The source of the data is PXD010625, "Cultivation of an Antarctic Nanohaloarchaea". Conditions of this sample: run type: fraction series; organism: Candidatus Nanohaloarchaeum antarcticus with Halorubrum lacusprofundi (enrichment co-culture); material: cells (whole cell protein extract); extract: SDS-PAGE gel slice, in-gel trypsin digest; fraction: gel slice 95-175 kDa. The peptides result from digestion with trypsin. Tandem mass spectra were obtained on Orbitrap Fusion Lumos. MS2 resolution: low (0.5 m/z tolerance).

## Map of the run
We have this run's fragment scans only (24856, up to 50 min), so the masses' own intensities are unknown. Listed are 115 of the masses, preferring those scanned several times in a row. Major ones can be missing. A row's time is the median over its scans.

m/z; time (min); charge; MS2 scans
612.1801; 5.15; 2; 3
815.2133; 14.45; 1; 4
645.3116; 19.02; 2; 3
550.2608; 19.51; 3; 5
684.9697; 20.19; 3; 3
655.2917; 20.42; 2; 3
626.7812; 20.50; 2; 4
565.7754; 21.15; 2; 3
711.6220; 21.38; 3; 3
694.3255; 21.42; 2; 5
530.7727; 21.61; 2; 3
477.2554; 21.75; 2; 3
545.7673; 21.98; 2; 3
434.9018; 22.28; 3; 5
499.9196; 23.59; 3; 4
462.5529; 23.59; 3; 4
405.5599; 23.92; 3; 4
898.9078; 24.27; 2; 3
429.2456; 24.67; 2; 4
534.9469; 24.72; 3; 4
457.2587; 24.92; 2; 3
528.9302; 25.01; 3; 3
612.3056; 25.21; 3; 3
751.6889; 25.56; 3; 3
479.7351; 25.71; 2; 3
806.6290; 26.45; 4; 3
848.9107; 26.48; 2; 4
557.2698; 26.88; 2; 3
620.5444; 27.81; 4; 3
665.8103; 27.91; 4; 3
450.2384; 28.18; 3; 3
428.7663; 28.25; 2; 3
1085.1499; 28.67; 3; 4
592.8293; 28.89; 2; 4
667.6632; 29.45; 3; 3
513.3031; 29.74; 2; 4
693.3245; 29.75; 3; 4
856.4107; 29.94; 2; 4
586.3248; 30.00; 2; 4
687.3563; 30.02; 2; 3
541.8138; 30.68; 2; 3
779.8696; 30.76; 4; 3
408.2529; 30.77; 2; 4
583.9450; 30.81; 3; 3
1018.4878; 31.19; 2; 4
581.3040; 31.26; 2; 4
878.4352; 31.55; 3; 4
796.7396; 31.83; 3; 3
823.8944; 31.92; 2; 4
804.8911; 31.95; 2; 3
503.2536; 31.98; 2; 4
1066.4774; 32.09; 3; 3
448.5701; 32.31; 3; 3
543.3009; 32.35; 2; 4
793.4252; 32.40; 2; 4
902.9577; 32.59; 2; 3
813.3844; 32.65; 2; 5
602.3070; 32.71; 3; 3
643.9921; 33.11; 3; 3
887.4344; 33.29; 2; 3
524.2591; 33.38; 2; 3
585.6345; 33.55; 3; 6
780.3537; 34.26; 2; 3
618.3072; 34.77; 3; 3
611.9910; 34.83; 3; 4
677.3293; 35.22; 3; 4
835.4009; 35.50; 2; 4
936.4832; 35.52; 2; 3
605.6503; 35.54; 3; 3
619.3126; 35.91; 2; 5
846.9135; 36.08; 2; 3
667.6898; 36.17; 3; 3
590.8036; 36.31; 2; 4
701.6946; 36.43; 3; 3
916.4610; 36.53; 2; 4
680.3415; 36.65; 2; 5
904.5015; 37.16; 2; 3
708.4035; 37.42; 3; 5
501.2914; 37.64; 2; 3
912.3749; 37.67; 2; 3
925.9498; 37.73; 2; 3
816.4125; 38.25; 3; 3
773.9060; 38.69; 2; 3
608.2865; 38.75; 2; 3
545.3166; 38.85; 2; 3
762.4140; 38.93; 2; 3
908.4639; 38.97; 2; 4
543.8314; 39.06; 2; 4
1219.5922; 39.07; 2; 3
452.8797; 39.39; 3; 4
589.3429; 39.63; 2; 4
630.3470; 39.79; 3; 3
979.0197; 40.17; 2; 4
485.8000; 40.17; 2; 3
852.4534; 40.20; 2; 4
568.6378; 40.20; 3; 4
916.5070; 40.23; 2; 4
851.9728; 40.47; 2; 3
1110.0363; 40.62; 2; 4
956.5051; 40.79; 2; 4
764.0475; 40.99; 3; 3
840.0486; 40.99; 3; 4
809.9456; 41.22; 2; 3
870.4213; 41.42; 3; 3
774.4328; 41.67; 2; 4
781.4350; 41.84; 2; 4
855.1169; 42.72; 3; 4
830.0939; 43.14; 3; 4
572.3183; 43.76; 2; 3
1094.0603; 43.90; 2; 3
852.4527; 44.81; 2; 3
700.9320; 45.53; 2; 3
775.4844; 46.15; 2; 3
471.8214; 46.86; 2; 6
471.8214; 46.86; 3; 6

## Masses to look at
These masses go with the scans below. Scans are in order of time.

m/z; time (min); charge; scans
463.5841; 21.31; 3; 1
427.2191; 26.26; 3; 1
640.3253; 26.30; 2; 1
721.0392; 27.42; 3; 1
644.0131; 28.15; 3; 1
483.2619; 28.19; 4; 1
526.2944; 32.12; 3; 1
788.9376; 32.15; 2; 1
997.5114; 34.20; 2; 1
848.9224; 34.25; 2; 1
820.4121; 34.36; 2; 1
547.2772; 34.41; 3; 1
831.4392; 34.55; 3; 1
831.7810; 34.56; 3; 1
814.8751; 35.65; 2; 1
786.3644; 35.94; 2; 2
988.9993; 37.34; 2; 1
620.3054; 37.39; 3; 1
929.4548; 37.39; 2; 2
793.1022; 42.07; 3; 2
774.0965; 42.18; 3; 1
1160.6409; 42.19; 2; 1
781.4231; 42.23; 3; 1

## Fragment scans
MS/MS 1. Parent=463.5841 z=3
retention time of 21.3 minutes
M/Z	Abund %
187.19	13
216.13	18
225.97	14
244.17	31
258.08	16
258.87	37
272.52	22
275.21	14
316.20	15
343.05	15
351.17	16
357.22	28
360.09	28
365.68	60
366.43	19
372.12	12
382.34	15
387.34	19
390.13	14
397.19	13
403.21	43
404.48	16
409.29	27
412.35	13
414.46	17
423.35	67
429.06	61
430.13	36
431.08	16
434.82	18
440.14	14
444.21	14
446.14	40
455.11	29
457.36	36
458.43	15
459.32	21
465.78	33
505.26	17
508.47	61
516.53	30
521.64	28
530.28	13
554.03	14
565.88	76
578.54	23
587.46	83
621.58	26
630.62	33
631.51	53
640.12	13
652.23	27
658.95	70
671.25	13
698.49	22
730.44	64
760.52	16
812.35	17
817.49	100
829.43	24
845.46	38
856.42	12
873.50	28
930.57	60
Likeliest peptide: EEERLSELKQK, medium, 80%
Ion assignments: 565.88 (y9^2), 423.35 (y7^2), 403.21 (y3), 845.46 (y7), 258.87 (b2 or y4^2), 630.62 (y10^2), 516.53 (y4), 360.09 (a3), 873.50 (b7), 258.08 (y2-NH3), 275.21 (y2)

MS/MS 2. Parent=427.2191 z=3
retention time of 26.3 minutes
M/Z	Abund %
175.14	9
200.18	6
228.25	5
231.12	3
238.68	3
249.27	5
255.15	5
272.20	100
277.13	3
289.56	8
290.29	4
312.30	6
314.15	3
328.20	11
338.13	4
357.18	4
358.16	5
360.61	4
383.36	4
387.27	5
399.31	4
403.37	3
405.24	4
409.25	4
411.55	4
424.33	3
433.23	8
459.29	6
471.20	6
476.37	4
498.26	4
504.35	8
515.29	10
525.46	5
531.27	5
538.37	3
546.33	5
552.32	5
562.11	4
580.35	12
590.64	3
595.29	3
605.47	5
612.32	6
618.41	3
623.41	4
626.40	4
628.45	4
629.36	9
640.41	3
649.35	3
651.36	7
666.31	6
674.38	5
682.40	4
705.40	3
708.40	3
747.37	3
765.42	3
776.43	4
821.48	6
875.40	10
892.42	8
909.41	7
Likeliest peptide: VKEFFNQDPR, high, 99%
Ion assignments: 272.20 (y2), 875.40 (b7-H2O), 515.29 (y4), 629.36 (y5), 175.14 (y1), 504.35 (b4), 651.36 (b5), 200.18 (a2), 255.15 (y2-NH3), 228.25 (b2), 387.27 (y3), 498.26 (y4-NH3), 776.43 (y6), 357.18 (b3), 765.42 (b6), 747.37 (b6-H2O)

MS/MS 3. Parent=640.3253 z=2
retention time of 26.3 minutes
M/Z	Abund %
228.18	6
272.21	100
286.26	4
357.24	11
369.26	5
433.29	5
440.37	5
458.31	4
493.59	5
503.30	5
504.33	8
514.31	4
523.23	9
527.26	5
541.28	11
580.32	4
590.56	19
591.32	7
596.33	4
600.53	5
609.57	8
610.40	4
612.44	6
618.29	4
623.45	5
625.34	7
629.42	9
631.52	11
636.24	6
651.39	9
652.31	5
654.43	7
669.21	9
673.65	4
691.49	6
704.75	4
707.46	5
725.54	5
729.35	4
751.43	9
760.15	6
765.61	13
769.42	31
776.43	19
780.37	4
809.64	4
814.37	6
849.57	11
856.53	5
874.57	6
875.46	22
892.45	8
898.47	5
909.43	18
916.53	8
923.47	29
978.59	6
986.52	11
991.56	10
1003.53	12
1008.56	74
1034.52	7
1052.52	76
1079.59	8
Same neutral mass as scan 2, in a different charge state and at about the same time. Shared peaks include scan 2's b2, b3, b4, b5, y2, y5 and y6.
Likeliest peptide: VKEFFNQDPR, high, 99%
Ion assignments: 272.21 (y2), 1052.52 (y8), 1008.56 (b8), 923.47 (y7), 875.46 (b7-H2O), 776.43 (y6), 631.52 (p-H2O^2), 357.24 (b3), 991.56 (b8-NH3), 629.42 (y5), 651.39 (b5), 504.33 (b4), 1034.52 (y8-H2O), 228.18 (b2), 652.31 (b5 13C), 369.26 (y3-H2O)

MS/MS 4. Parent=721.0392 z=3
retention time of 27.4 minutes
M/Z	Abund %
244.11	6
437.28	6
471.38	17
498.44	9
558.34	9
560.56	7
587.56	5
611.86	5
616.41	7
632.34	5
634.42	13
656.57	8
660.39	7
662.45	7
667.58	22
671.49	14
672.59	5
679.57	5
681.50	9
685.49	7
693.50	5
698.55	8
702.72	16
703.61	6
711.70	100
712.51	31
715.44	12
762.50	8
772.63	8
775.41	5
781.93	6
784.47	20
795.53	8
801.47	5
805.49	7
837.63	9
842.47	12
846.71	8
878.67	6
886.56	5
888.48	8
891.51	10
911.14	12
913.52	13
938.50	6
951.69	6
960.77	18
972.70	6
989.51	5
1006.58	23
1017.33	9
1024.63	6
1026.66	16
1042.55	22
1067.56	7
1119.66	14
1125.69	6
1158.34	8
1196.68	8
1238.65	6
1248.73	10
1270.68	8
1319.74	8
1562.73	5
Likeliest peptide: KLVEENEAEIDEKYPNLK, high, 99%
Ion assignments: 1006.58 (y8), 1042.55 (b9), 960.77 (y16^2), 471.38 (y4), 1119.66 (y9), 913.52 (b8), 634.42 (y5), 911.14 (y15^2), 842.47 (b7), 715.44 (p-H2O^3), 1248.73 (y10), 891.51 (y7), 1017.33 (y17^2), 837.63 (y14-H2O^2 or b14-NH3^2), 1270.68 (b11), 762.50 (y6), 846.71 (y14^2), 1319.74 (y11), 560.56 (y9^2), 660.39 (y11^2), 685.49 (a6), 781.93 (y13^2), 1024.63 (b9-H2O), 1562.73 (y13), 989.51 (y8-NH3)

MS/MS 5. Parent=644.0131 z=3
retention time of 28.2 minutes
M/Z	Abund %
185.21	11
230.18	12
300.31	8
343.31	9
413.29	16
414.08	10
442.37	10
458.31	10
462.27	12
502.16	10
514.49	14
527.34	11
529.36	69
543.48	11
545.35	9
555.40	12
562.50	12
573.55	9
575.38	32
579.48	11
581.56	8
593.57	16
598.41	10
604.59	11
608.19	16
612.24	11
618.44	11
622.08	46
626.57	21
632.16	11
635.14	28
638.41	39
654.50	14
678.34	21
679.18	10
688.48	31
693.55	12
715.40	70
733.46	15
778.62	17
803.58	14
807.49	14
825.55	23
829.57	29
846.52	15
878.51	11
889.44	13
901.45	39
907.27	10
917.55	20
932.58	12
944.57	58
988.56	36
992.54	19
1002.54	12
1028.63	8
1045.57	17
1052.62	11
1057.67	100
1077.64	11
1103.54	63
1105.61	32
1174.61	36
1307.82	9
Likeliest peptide: RHDAVVEAGGLHIIGTER, high, 99%
Ion assignments: 622.08 (b12^2), 638.41 (p-H2O^3), 575.38 (y5), 1105.61 (b11), 688.48 (y6), 825.55 (y7), 678.34 (b6 or b13^2), 917.55 (b9-H2O), 992.54 (b10), 413.29 (y7^2), 807.49 (b7), 462.27 (y4), 562.50 (y11^2), 1052.62 (y10), 878.51 (b8 or b17^2), 579.48 (b5)

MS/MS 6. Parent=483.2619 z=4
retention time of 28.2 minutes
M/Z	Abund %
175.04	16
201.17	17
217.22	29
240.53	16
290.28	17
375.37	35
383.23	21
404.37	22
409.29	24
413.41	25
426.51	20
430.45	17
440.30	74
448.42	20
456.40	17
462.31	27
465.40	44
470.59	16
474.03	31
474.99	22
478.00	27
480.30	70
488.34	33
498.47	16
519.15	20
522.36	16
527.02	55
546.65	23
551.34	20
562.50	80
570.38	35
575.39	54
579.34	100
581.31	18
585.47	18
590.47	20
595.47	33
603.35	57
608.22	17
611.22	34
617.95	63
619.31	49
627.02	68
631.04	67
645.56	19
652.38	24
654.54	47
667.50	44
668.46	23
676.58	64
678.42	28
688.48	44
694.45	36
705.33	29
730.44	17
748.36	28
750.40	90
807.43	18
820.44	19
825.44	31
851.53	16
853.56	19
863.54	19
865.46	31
The same neutral mass as scan 5, in a different charge state and at about the same time. Shared peaks include that scan's b5, b7, y4, y5, y6, y7, y7^2 and y11^2.
Likeliest peptide: RHDAVVEAGGLHIIGTER, high, 99%
Ion assignments: 579.34 (b5), 562.50 (y11^2), 480.30 (b4), 627.02 (y12^2), 676.58 (y13^2), 527.02 (y10^2), 575.39 (y5), 688.48 (y6), 375.37 (y11^3), 825.44 (y7), 678.42 (b6 or b13^2), 462.31 (y4), 413.41 (y7^2), 409.29 (b3), 404.37 (b7^2), 551.34 (a5), 807.43 (b7), 290.28 (b5^2), 175.04 (y1), 498.47 (y9^2)

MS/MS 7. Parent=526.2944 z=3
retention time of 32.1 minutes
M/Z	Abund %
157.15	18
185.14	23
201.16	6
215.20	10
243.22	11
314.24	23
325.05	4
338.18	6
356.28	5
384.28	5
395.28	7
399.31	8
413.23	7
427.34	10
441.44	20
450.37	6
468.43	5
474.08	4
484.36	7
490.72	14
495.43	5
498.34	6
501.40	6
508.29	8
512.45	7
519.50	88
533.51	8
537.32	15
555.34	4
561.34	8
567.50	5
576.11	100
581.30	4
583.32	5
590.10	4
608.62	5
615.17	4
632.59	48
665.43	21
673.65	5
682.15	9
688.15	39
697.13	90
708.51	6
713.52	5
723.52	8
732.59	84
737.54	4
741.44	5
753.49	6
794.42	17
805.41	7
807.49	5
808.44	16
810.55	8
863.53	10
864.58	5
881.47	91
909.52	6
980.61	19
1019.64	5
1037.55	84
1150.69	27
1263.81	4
Likeliest peptide: LAELLGVSEQSFRK, high, 99%
Ion assignments: 576.11 (y10^2), 881.47 (y7), 697.13 (y12^2), 519.50 (y9^2), 732.59 (y13^2), 1037.55 (y9), 632.59 (y11^2), 688.15 (y12-H2O^2), 1150.69 (y10), 314.24 (b3), 185.14 (b2), 665.43 (y5), 441.44 (y7^2), 980.61 (y8), 157.15 (a2), 794.42 (y6), 537.32 (y4), 490.72 (y8^2), 427.34 (b4), 723.52 (y13-H2O^2), 399.31 (a4), 450.37 (y3), 1263.81 (y11), 555.34 (b11-H2O^2)

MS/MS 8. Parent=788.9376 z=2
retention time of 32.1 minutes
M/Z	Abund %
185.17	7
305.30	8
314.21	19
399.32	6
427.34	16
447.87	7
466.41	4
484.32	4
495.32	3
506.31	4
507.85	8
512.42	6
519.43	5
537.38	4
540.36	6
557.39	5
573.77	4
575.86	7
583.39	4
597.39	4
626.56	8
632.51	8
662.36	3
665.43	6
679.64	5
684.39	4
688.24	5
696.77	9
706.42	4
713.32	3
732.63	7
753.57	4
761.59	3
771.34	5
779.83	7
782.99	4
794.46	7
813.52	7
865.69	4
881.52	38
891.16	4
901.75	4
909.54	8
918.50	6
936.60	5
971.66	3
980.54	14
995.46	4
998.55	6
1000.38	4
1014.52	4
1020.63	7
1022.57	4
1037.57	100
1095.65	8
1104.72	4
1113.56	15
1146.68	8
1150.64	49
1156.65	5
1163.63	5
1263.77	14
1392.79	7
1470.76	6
Same neutral mass as scan 7, in a different charge state and at about the same time. The peaks in common include scan 7's y8, y9, y10, y10^2, y11, y11^2, y12^2 and y13^2.
Likeliest peptide: LAELLGVSEQSFRK, high, 99%
Ion assignments: 1037.57 (y9), 1150.64 (y10), 881.52 (y7), 314.21 (b3), 427.34 (b4), 1263.77 (y11), 980.54 (y8), 696.77 (y12^2), 632.51 (y11^2), 794.46 (y6), 732.63 (y13^2), 1392.79 (y12), 1020.63 (y9-NH3), 185.17 (b2), 575.86 (y10^2), 399.32 (a4), 665.43 (y5), 512.42 (a5), 540.36 (b5), 597.39 (b6), 537.38 (y4), 1022.57 (b10-H2O)

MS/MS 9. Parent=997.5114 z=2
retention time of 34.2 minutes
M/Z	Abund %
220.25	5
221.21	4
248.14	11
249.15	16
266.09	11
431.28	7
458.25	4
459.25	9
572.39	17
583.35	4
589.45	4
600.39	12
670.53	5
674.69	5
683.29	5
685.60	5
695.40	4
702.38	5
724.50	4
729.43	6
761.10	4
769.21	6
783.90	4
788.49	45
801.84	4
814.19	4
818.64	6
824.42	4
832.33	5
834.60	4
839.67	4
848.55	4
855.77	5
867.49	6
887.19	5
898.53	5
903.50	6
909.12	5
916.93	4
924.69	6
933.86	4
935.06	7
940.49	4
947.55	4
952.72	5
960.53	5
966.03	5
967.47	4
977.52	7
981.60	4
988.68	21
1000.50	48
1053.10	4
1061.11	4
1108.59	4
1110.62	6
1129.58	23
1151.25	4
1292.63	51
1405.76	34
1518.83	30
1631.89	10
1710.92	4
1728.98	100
Likeliest peptide: QHPILLYEPDGMPGTLGR, high, 99%
Ion assignments: 1728.98 (y16), 1292.63 (y12), 1000.50 (y10), 788.49 (y8), 1405.76 (y13), 1518.83 (y14), 1129.58 (y11), 988.68 (p-H2O^2), 572.39 (b5-NH3), 249.15 (b2-NH3), 600.39 (y6), 266.09 (b2), 248.14 (b2-H2O), 1631.89 (y15), 459.25 (b4-NH3), 977.52 (b8-NH3), 903.50 (y9), 702.38 (b6), 1710.92 (y16-H2O), 589.45 (b5), 583.35 (y6-NH3), 848.55 (b7-NH3), 458.25 (b4-H2O)

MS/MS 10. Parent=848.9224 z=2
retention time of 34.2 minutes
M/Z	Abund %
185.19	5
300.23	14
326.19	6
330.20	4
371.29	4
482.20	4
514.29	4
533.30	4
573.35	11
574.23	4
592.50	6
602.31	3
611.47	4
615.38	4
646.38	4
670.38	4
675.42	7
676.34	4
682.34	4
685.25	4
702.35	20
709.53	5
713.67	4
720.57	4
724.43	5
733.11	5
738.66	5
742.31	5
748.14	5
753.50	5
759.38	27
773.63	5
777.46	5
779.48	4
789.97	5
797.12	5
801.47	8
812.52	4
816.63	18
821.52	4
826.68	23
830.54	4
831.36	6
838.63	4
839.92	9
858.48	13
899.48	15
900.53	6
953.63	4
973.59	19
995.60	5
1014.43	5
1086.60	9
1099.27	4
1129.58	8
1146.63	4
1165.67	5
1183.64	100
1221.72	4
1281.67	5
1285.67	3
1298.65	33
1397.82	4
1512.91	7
Likeliest peptide: ALDVDPLDVPETAE(cam)R, low, 60% / ALDVDPLDVPE(cam)TAER, very low, 5%
These differ only in where the modification sits.
Ion assignments under the best match: 1183.64 (y10), 1298.65 (y11), 759.38 (y6), 973.59 (y8), 300.23 (b3), 858.48 (y7), 1086.60 (y9), 839.92 (p-H2O^2), 1512.91 (y13), 592.50 (y10^2), 742.31 (y6-NH3), 724.43 (b7), 185.19 (b2), 1281.67 (y11-NH3), 1165.67 (y10-H2O), 371.29 (a4), 1397.82 (y12), 821.52 (b8-H2O), 514.29 (b5), 533.30 (y4), 1146.63 (b11-H2O), 611.47 (b6)

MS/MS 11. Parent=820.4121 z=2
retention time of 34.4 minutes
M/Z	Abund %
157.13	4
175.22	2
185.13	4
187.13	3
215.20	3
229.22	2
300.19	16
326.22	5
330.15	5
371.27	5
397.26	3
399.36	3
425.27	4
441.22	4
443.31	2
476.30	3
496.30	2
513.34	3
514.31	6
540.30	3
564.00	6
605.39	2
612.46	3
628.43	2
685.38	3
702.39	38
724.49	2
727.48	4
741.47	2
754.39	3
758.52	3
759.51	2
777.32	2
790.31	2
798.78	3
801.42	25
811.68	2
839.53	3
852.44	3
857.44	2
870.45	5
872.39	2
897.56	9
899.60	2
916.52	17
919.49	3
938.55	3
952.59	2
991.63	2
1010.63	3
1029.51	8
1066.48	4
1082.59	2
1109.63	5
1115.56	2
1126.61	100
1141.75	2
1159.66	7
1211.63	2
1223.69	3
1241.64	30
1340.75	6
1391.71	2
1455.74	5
Likeliest peptide: ALDVDPLDVPETAER, high, 99%
Ion assignments: 1126.61 (y10), 702.39 (y6), 1241.64 (y11), 801.42 (y7), 916.52 (y8), 300.19 (b3), 1029.51 (y9), 514.31 (b5), 1340.75 (y12), 564.00 (y10^2), 1455.74 (y13), 371.27 (a4), 1109.63 (y10-NH3), 185.13 (b2), 399.36 (b4), 476.30 (y4), 839.53 (b8), 685.38 (y6-NH3), 938.55 (b9), 1223.69 (y11-H2O), 496.30 (b5-H2O), 605.39 (y5), 175.22 (y1), 724.49 (b7)

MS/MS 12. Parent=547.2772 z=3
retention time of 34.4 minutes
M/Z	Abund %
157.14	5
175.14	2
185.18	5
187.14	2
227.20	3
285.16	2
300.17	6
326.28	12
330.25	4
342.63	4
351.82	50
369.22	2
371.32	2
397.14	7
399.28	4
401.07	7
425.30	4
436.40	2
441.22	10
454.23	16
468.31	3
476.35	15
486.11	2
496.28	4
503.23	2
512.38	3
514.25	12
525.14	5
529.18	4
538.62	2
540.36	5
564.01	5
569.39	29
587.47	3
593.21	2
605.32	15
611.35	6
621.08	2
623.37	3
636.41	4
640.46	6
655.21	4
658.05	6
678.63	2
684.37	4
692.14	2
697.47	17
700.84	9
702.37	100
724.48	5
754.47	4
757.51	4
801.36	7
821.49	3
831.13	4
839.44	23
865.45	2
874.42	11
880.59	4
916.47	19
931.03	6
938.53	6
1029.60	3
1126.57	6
Same neutral mass as scan 11, in a different charge state and at about the same time. Recurring here: that scan's y4, y5, y6, y7, y8, y9, y10 and y10^2.
Likeliest peptide: ALDVDPLDVPETAER, high, 99%
Ion assignments: 702.37 (y6), 351.82 (y6^2), 839.44 (b8), 916.47 (y8), 605.32 (y5), 476.35 (y4), 514.25 (b5), 801.36 (y7), 938.53 (b9), 611.35 (b6), 1126.57 (y10), 300.17 (b3), 564.01 (y10^2), 185.18 (b2), 684.37 (y6-H2O), 399.28 (b4), 496.28 (b5-H2O), 1029.60 (y9), 175.14 (y1)

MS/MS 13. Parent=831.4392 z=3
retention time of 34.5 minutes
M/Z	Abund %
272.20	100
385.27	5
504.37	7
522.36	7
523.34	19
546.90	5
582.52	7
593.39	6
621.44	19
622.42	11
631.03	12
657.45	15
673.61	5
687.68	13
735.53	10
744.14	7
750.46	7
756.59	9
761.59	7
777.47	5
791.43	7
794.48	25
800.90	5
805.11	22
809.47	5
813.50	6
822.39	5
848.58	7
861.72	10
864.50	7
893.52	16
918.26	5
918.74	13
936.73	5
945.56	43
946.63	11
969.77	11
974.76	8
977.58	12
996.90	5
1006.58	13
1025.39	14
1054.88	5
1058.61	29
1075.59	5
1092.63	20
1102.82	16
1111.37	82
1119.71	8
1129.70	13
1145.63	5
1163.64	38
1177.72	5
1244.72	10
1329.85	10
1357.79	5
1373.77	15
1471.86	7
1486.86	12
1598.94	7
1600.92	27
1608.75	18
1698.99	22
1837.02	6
Likeliest peptide: SPVTHVENLDAPLLIVHGVNDPR, fairly high, 90%
Ion assignments: 272.20 (y2), 1111.37 (b21^2), 1163.64 (b11), 794.48 (y7), 1698.99 (b16), 1092.63 (b10), 621.44 (b6), 893.52 (y8), 1373.77 (b13), 657.45 (y6), 918.74 (b17^2), 1006.58 (y9), 687.68 (b13^2), 631.03 (b12^2), 977.58 (b9), 1486.86 (b14), 1329.85 (y12), 1119.71 (y10), 864.50 (b8), 791.43 (b15-H2O^2), 504.37 (b5-H2O), 750.46 (b7), 522.36 (b5), 582.52 (b11^2), 744.14 (b14^2), 593.39 (a6), 777.47 (y7-NH3), 546.90 (b10^2), 1054.88 (y19^2), 1075.59 (b10-NH3), 996.90 (b19^2), 385.27 (b4), 936.73 (y17^2)

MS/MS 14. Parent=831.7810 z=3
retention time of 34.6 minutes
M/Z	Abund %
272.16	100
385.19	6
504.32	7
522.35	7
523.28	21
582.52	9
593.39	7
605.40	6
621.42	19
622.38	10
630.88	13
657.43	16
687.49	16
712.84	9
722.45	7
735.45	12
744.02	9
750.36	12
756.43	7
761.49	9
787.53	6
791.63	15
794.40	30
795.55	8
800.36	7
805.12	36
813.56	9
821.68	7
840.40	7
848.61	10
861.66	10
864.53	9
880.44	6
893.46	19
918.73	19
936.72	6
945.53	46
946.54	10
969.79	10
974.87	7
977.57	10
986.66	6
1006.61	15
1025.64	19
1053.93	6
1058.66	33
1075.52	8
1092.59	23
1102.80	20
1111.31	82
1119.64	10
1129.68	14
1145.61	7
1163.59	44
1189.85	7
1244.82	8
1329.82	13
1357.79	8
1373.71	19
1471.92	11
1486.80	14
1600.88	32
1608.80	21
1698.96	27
Likeliest peptide: SPVTHVENLDAPLLIVHGVNDPR as its M+1 isotope, high, 99%
Ion assignments: 272.16 (y2), 1111.31 (b21^2), 1163.59 (b11), 794.40 (y7), 1698.96 (b16), 1092.59 (b10), 1373.71 (b13), 893.46 (y8), 918.73 (b17^2), 621.42 (b6), 687.49 (b13^2), 657.43 (y6), 1006.61 (y9), 791.63 (b15-H2O^2), 1486.80 (b14), 630.88 (b12^2), 1329.82 (y12), 750.36 (b7), 1119.64 (y10), 622.38 (b6 13C), 582.52 (b11^2), 864.53 (b8), 744.02 (b14^2), 795.55 (y7 13C), 1075.52 (b10-NH3), 722.45 (a7), 504.32 (b5-H2O), 800.36 (b15^2), 593.39 (a6), 522.35 (b5), 936.72 (y17^2), 1053.93 (b20^2), 385.19 (b4)

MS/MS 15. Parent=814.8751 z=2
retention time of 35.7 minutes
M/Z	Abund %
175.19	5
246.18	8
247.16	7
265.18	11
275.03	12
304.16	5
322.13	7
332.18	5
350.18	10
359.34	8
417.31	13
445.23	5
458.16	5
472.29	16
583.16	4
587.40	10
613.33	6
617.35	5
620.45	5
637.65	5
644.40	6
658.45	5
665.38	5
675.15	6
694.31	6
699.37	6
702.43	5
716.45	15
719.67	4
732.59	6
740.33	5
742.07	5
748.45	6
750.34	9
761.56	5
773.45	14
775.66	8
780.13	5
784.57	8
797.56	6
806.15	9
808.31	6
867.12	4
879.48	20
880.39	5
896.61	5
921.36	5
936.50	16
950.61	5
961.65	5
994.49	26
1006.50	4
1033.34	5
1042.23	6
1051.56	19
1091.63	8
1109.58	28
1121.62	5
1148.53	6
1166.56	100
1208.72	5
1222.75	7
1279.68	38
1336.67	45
Likeliest peptide: EYGID(cam)DYEDLIAR, low, 40% / EYGIDD(cam)YEDLIAR, very low, 20% / EYGIDDYED(cam)LIAR, very low, 5% / EYGIDDYE(cam)DLIAR, very low, 5%
These differ only in where the modification sits.
Ion assignments under the best match: 1166.56 (y9), 1336.67 (y11), 1279.68 (y10), 994.49 (y8), 879.48 (y7), 472.29 (y4), 716.45 (y6), 275.03 (b2-H2O), 265.18 (a2), 587.40 (y5), 350.18 (b3), 806.15 (p-H2O^2), 750.34 (b6), 246.18 (y2), 359.34 (y3), 322.13 (a3), 699.37 (y6-NH3), 1148.53 (y9-H2O), 445.23 (b4-H2O), 175.19 (y1), 880.39 (y7 13C), 332.18 (b3-H2O), 617.35 (b5-H2O)

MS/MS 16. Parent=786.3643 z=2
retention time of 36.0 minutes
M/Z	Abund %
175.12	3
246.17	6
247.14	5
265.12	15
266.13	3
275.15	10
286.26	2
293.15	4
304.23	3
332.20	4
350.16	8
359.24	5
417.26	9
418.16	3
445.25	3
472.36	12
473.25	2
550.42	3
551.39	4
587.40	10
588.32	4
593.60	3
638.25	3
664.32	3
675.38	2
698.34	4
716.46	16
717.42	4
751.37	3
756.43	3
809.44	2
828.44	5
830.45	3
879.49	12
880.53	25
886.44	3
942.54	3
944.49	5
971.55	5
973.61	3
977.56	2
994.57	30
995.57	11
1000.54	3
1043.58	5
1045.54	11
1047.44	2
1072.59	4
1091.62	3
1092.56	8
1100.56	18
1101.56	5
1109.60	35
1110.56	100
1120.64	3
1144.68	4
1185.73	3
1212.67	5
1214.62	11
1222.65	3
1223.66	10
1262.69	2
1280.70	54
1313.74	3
Likeliest peptide: EYGIDDYEDLIAR, high, 99%
Ion assignments: 1109.60 (y9), 994.57 (y8), 1100.56 (b9), 716.46 (y6), 265.12 (a2), 879.49 (y7), 472.36 (y4), 995.57 (y8 13C), 275.15 (b2-H2O), 587.40 (y5), 1092.56 (y9-NH3), 350.16 (b3), 246.17 (y2), 828.44 (a7), 1101.56 (b9 13C), 359.24 (y3), 717.42 (y6 13C), 293.15 (b2), 588.32 (y5 13C), 332.20 (b3-H2O), 698.34 (y6-H2O), 1091.62 (y9-H2O), 1222.65 (y10), 175.12 (y1), 445.25 (b4-H2O), 550.42 (a5), 675.38 (b6-H2O), 473.25 (y4 13C), 977.56 (y8-NH3), 1262.69 (y11-NH3)

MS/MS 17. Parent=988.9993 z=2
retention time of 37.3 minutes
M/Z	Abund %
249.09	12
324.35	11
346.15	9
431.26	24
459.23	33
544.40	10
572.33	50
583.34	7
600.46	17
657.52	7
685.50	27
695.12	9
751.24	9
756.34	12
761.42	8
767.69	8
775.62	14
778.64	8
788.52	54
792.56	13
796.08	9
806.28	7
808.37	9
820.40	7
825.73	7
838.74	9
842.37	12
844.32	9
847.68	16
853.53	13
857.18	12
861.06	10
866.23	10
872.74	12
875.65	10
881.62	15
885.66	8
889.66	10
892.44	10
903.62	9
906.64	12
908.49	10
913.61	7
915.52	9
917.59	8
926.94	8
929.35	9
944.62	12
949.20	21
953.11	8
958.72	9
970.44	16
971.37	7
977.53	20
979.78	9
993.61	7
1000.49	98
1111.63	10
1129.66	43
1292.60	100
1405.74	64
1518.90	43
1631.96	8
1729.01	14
Relative to scan 9, this peptide measures about 17.02 Da lighter. The peaks in common include that scan's y9, y10, y11, y12, y13, y14, y15 and y16. Moved by the same mass: scan 9's b2 to 249.09, b5 to 572.33, b6 to 685.50.
Likeliest peptide: (pyro)-QHPILLYEPDGMPGTLGR, high, 99%
Ion assignments: 1292.60 (y12), 1000.49 (y10), 1405.74 (y13), 788.52 (y8), 572.33 (b5), 1129.66 (y11), 1518.90 (y14), 459.23 (b4), 685.50 (b6), 431.26 (a4), 977.53 (b8), 600.46 (y6), 1729.01 (y16), 249.09 (b2), 1111.63 (y11-H2O), 544.40 (a5), 346.15 (b3), 903.62 (y9), 1631.96 (y15), 885.66 (y9-H2O), 583.34 (y6-NH3), 820.40 (a7), 657.52 (a6)

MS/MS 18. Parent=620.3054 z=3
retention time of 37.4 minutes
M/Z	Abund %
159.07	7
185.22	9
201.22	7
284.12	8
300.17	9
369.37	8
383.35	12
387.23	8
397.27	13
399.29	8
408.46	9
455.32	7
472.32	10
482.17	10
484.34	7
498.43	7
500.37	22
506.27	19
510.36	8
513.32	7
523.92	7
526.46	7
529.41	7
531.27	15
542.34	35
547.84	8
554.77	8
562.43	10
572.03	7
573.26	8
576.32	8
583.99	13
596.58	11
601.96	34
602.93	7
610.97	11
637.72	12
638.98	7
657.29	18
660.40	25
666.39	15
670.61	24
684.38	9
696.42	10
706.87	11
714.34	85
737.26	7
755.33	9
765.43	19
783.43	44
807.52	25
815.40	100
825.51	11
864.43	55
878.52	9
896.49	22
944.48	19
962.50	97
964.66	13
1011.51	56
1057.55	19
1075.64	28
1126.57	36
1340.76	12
Likeliest peptide: IADAEPSVLFTGDGFYR as its M+1 isotope, high, 99%
Ion assignments: 815.40 (y7), 962.50 (y8), 714.34 (y6), 783.43 (b8), 1126.57 (b11-H2O), 542.34 (y4), 1075.64 (y9), 896.49 (b9), 500.37 (b5), 1057.55 (y9-H2O), 944.48 (y8-H2O), 765.43 (b8-H2O), 657.29 (y5), 666.39 (b7-H2O), 383.35 (b8-H2O^2), 696.42 (y6-H2O), 472.32 (a5), 482.17 (b5-H2O or y8^2), 185.22 (b2), 408.46 (y7^2), 684.38 (b7), 300.17 (b3), 878.52 (b9-H2O), 573.26 (b11^2), 529.41 (y9-H2O^2), 513.32 (b10-H2O^2)

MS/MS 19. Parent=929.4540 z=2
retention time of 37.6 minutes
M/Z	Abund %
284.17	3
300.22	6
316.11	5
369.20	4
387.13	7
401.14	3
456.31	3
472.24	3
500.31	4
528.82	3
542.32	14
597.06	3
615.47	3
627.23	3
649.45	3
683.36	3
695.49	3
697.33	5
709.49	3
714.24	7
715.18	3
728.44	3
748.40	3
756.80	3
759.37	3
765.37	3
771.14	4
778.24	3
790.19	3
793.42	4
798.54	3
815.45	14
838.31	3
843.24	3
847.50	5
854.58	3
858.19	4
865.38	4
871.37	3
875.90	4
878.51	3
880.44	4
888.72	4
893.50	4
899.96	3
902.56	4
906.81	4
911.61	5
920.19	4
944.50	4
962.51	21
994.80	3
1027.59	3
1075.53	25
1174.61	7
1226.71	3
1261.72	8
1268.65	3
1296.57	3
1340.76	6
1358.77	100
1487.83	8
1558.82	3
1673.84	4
Likeliest peptide: IADAEPSVLFTGDGFYR, high, 99%
Ion assignments: 1358.77 (y12), 1075.53 (y9), 962.51 (y8), 542.32 (y4), 815.45 (y7), 1487.83 (y13), 1261.72 (y11), 1174.61 (y10), 714.24 (y6), 300.22 (b3), 1340.76 (y12-H2O), 697.33 (y6-NH3), 500.31 (b5), 1673.84 (y15), 944.50 (y8-H2O), 715.18 (y6 13C), 472.24 (a5), 1558.82 (y14), 765.37 (b8-H2O), 878.51 (b9-H2O)

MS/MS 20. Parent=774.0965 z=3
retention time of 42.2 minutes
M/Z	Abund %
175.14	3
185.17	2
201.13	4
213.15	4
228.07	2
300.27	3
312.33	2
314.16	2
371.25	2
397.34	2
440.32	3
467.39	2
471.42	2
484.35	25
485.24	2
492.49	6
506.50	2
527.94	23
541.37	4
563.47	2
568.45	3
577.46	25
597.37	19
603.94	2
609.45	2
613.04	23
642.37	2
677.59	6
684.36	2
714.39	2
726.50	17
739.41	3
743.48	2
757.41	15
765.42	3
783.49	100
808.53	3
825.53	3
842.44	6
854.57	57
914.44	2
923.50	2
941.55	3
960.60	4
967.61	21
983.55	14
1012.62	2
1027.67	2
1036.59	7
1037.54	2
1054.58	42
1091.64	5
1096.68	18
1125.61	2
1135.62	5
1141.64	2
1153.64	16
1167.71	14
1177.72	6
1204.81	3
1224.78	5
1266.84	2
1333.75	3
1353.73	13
Likeliest peptide: LVVQTTDPEAVAELAGELPVLR, high, 99%
Ion assignments: 783.49 (y7), 854.57 (y8), 1054.58 (b10 or y20^2), 484.35 (y4), 577.46 (b11^2), 613.04 (b12^2), 527.94 (b10^2), 967.61 (y9), 597.37 (y5), 1096.68 (y10), 726.50 (y6), 1153.64 (b11), 757.41 (b7), 1167.71 (y11), 983.55 (b9), 1353.73 (b13), 1036.59 (b10-H2O), 677.59 (b13^2), 1224.78 (b12), 1135.62 (b11-H2O), 213.15 (b2), 541.37 (b5), 440.32 (b4), 568.45 (b11-H2O^2), 175.14 (y1), 739.41 (b7-H2O), 765.42 (y7-H2O), 467.39 (y4-NH3), 185.17 (a2), 1266.84 (y12), 485.24 (y4 13C), 642.37 (b6), 312.33 (b3)

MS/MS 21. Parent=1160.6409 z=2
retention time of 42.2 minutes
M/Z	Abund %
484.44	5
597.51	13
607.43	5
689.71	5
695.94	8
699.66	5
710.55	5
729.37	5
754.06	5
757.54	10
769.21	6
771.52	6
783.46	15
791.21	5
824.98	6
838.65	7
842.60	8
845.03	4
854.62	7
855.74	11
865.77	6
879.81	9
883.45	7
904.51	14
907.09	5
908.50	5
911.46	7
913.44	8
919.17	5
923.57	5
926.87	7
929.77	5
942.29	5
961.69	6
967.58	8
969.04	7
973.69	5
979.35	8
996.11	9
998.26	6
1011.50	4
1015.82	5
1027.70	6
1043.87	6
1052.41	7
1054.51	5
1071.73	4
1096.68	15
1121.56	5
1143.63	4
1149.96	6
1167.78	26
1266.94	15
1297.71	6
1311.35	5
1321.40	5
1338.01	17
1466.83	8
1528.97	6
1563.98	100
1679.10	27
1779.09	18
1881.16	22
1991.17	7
The same neutral mass as scan 20, in a different charge state and at about the same time. Recurring here: that scan's b7, y4, y5, y7, y9, y10, y11 and y12.
Likeliest peptide: LVVQTTDPEAVAELAGELPVLR, high, 99%
Ion assignments: 1563.98 (y15), 1679.10 (y16), 1167.78 (y11), 1881.16 (y18), 1338.01 (y13), 783.46 (y7), 1266.94 (y12), 1096.68 (y10), 597.51 (y5), 757.54 (b7), 996.11 (y19-H2O^2), 967.58 (y9), 1991.17 (y19-H2O), 484.44 (y4), 729.37 (a7)

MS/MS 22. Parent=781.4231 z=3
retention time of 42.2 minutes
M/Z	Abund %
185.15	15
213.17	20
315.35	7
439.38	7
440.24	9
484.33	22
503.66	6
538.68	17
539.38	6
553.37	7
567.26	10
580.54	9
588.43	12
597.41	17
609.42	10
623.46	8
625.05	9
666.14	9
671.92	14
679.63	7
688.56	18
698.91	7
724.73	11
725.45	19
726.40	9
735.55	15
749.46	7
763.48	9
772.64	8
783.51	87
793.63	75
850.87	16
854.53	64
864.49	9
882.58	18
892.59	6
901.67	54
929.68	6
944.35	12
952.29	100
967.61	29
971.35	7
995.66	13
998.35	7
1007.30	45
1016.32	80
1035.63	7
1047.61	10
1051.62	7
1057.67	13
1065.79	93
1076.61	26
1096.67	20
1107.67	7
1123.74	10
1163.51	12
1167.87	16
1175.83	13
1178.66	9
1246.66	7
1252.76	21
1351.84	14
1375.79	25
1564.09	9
Compared with scan 20, this peptide measures about 21.98 Da heavier. Shared peaks include scan 20's b2, b4, y4, y5, y7, y9 and y10. Moved by the same mass, divided by the ion's charge: scan 20's b11^2 to 588.43, b12 to 1246.66, b13 to 1375.79, b13^2 to 688.56.
Likeliest peptide: LVVQTTDPEAVAELAGELPVLR and a sodium ion in place of a proton (+21.982 Da), position not fixed by the fragments, fairly high, 90%
Ion assignments: 952.29 (y18^2), 1065.79 (y20^2), 783.51 (y7), 1016.32 (y19^2), 793.63 (y15^2), 854.53 (y8 or b8), 901.67 (y17^2), 967.61 (y9), 1076.61 (b10), 1375.79 (b13), 484.33 (y4), 1096.67 (y10), 213.17 (b2), 688.56 (b13^2), 597.41 (y5), 850.87 (y16^2), 185.15 (a2), 588.43 (b11^2), 440.24 (b4), 625.05 (y12-H2O^2), 864.49 (b17-H2O^2), 679.63 (b13-H2O^2), 1246.66 (b12), 892.59 (y17-H2O^2)

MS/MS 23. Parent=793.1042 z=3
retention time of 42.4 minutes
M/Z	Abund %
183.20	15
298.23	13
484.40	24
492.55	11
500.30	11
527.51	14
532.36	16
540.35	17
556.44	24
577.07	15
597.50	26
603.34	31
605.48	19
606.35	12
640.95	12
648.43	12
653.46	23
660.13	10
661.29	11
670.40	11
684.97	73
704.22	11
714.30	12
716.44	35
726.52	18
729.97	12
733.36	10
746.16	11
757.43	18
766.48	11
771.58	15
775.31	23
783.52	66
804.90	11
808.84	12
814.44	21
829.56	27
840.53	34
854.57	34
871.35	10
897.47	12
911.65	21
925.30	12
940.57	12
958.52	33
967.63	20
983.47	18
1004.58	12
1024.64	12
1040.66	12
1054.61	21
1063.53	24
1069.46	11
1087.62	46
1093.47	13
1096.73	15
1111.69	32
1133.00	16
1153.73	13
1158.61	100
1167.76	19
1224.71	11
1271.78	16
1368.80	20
Likeliest peptide: LVVQTTD(cam)PEAVAELAGELPVLR, very low, 20% / LVVQTTDPE(cam)AVAELAGELPVLR, very low, 15% / LVVQTTDPEAVAE(cam)LAGELPVLR, very low, 15% / (cam)-LVVQTTDPEAVAELAGELPVLR, very low, 10%
These differ only in where the modification sits.
Ion assignments under the best match: 783.52 (y7), 854.57 (y8), 1111.69 (b10), 597.50 (y5), 484.40 (y4), 814.44 (b7), 911.65 (b8), 967.63 (y9), 1167.76 (y11), 726.52 (y6), 1133.00 (y21^2), 1096.73 (y10), 1024.64 (y19-H2O^2), 1040.66 (b9), 766.48 (y7-NH3)

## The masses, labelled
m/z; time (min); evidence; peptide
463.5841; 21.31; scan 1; EEERLSELKQK (uncertain)
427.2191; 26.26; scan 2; VKEFFNQDPR
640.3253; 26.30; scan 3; VKEFFNQDPR
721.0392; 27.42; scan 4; KLVEENEAEIDEKYPNLK
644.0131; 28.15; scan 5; RHDAVVEAGGLHIIGTER
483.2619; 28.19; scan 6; RHDAVVEAGGLHIIGTER
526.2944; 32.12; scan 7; LAELLGVSEQSFRK
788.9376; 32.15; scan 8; LAELLGVSEQSFRK
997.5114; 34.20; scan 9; QHPILLYEPDGMPGTLGR
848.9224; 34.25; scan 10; ALDVDPLDVPETAE(cam)R (uncertain)
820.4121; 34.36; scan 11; ALDVDPLDVPETAER
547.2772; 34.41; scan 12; ALDVDPLDVPETAER
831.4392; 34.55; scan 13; SPVTHVENLDAPLLIVHGVNDPR
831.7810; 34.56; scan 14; SPVTHVENLDAPLLIVHGVNDPR as its M+1 isotope
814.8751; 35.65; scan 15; EYGID(cam)DYEDLIAR (only a guess)
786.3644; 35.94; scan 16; EYGIDDYEDLIAR
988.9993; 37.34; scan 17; (pyro)-QHPILLYEPDGMPGTLGR
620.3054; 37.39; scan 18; IADAEPSVLFTGDGFYR as its M+1 isotope
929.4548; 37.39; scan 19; IADAEPSVLFTGDGFYR
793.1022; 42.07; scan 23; LVVQTTD(cam)PEAVAELAGELPVLR (only a guess)
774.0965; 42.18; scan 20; LVVQTTDPEAVAELAGELPVLR
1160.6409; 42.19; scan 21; LVVQTTDPEAVAELAGELPVLR
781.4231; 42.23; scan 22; LVVQTTDPEAVAELAGELPVLR, carrying a sodium ion in place of a proton (+21.982 Da) at an undetermined site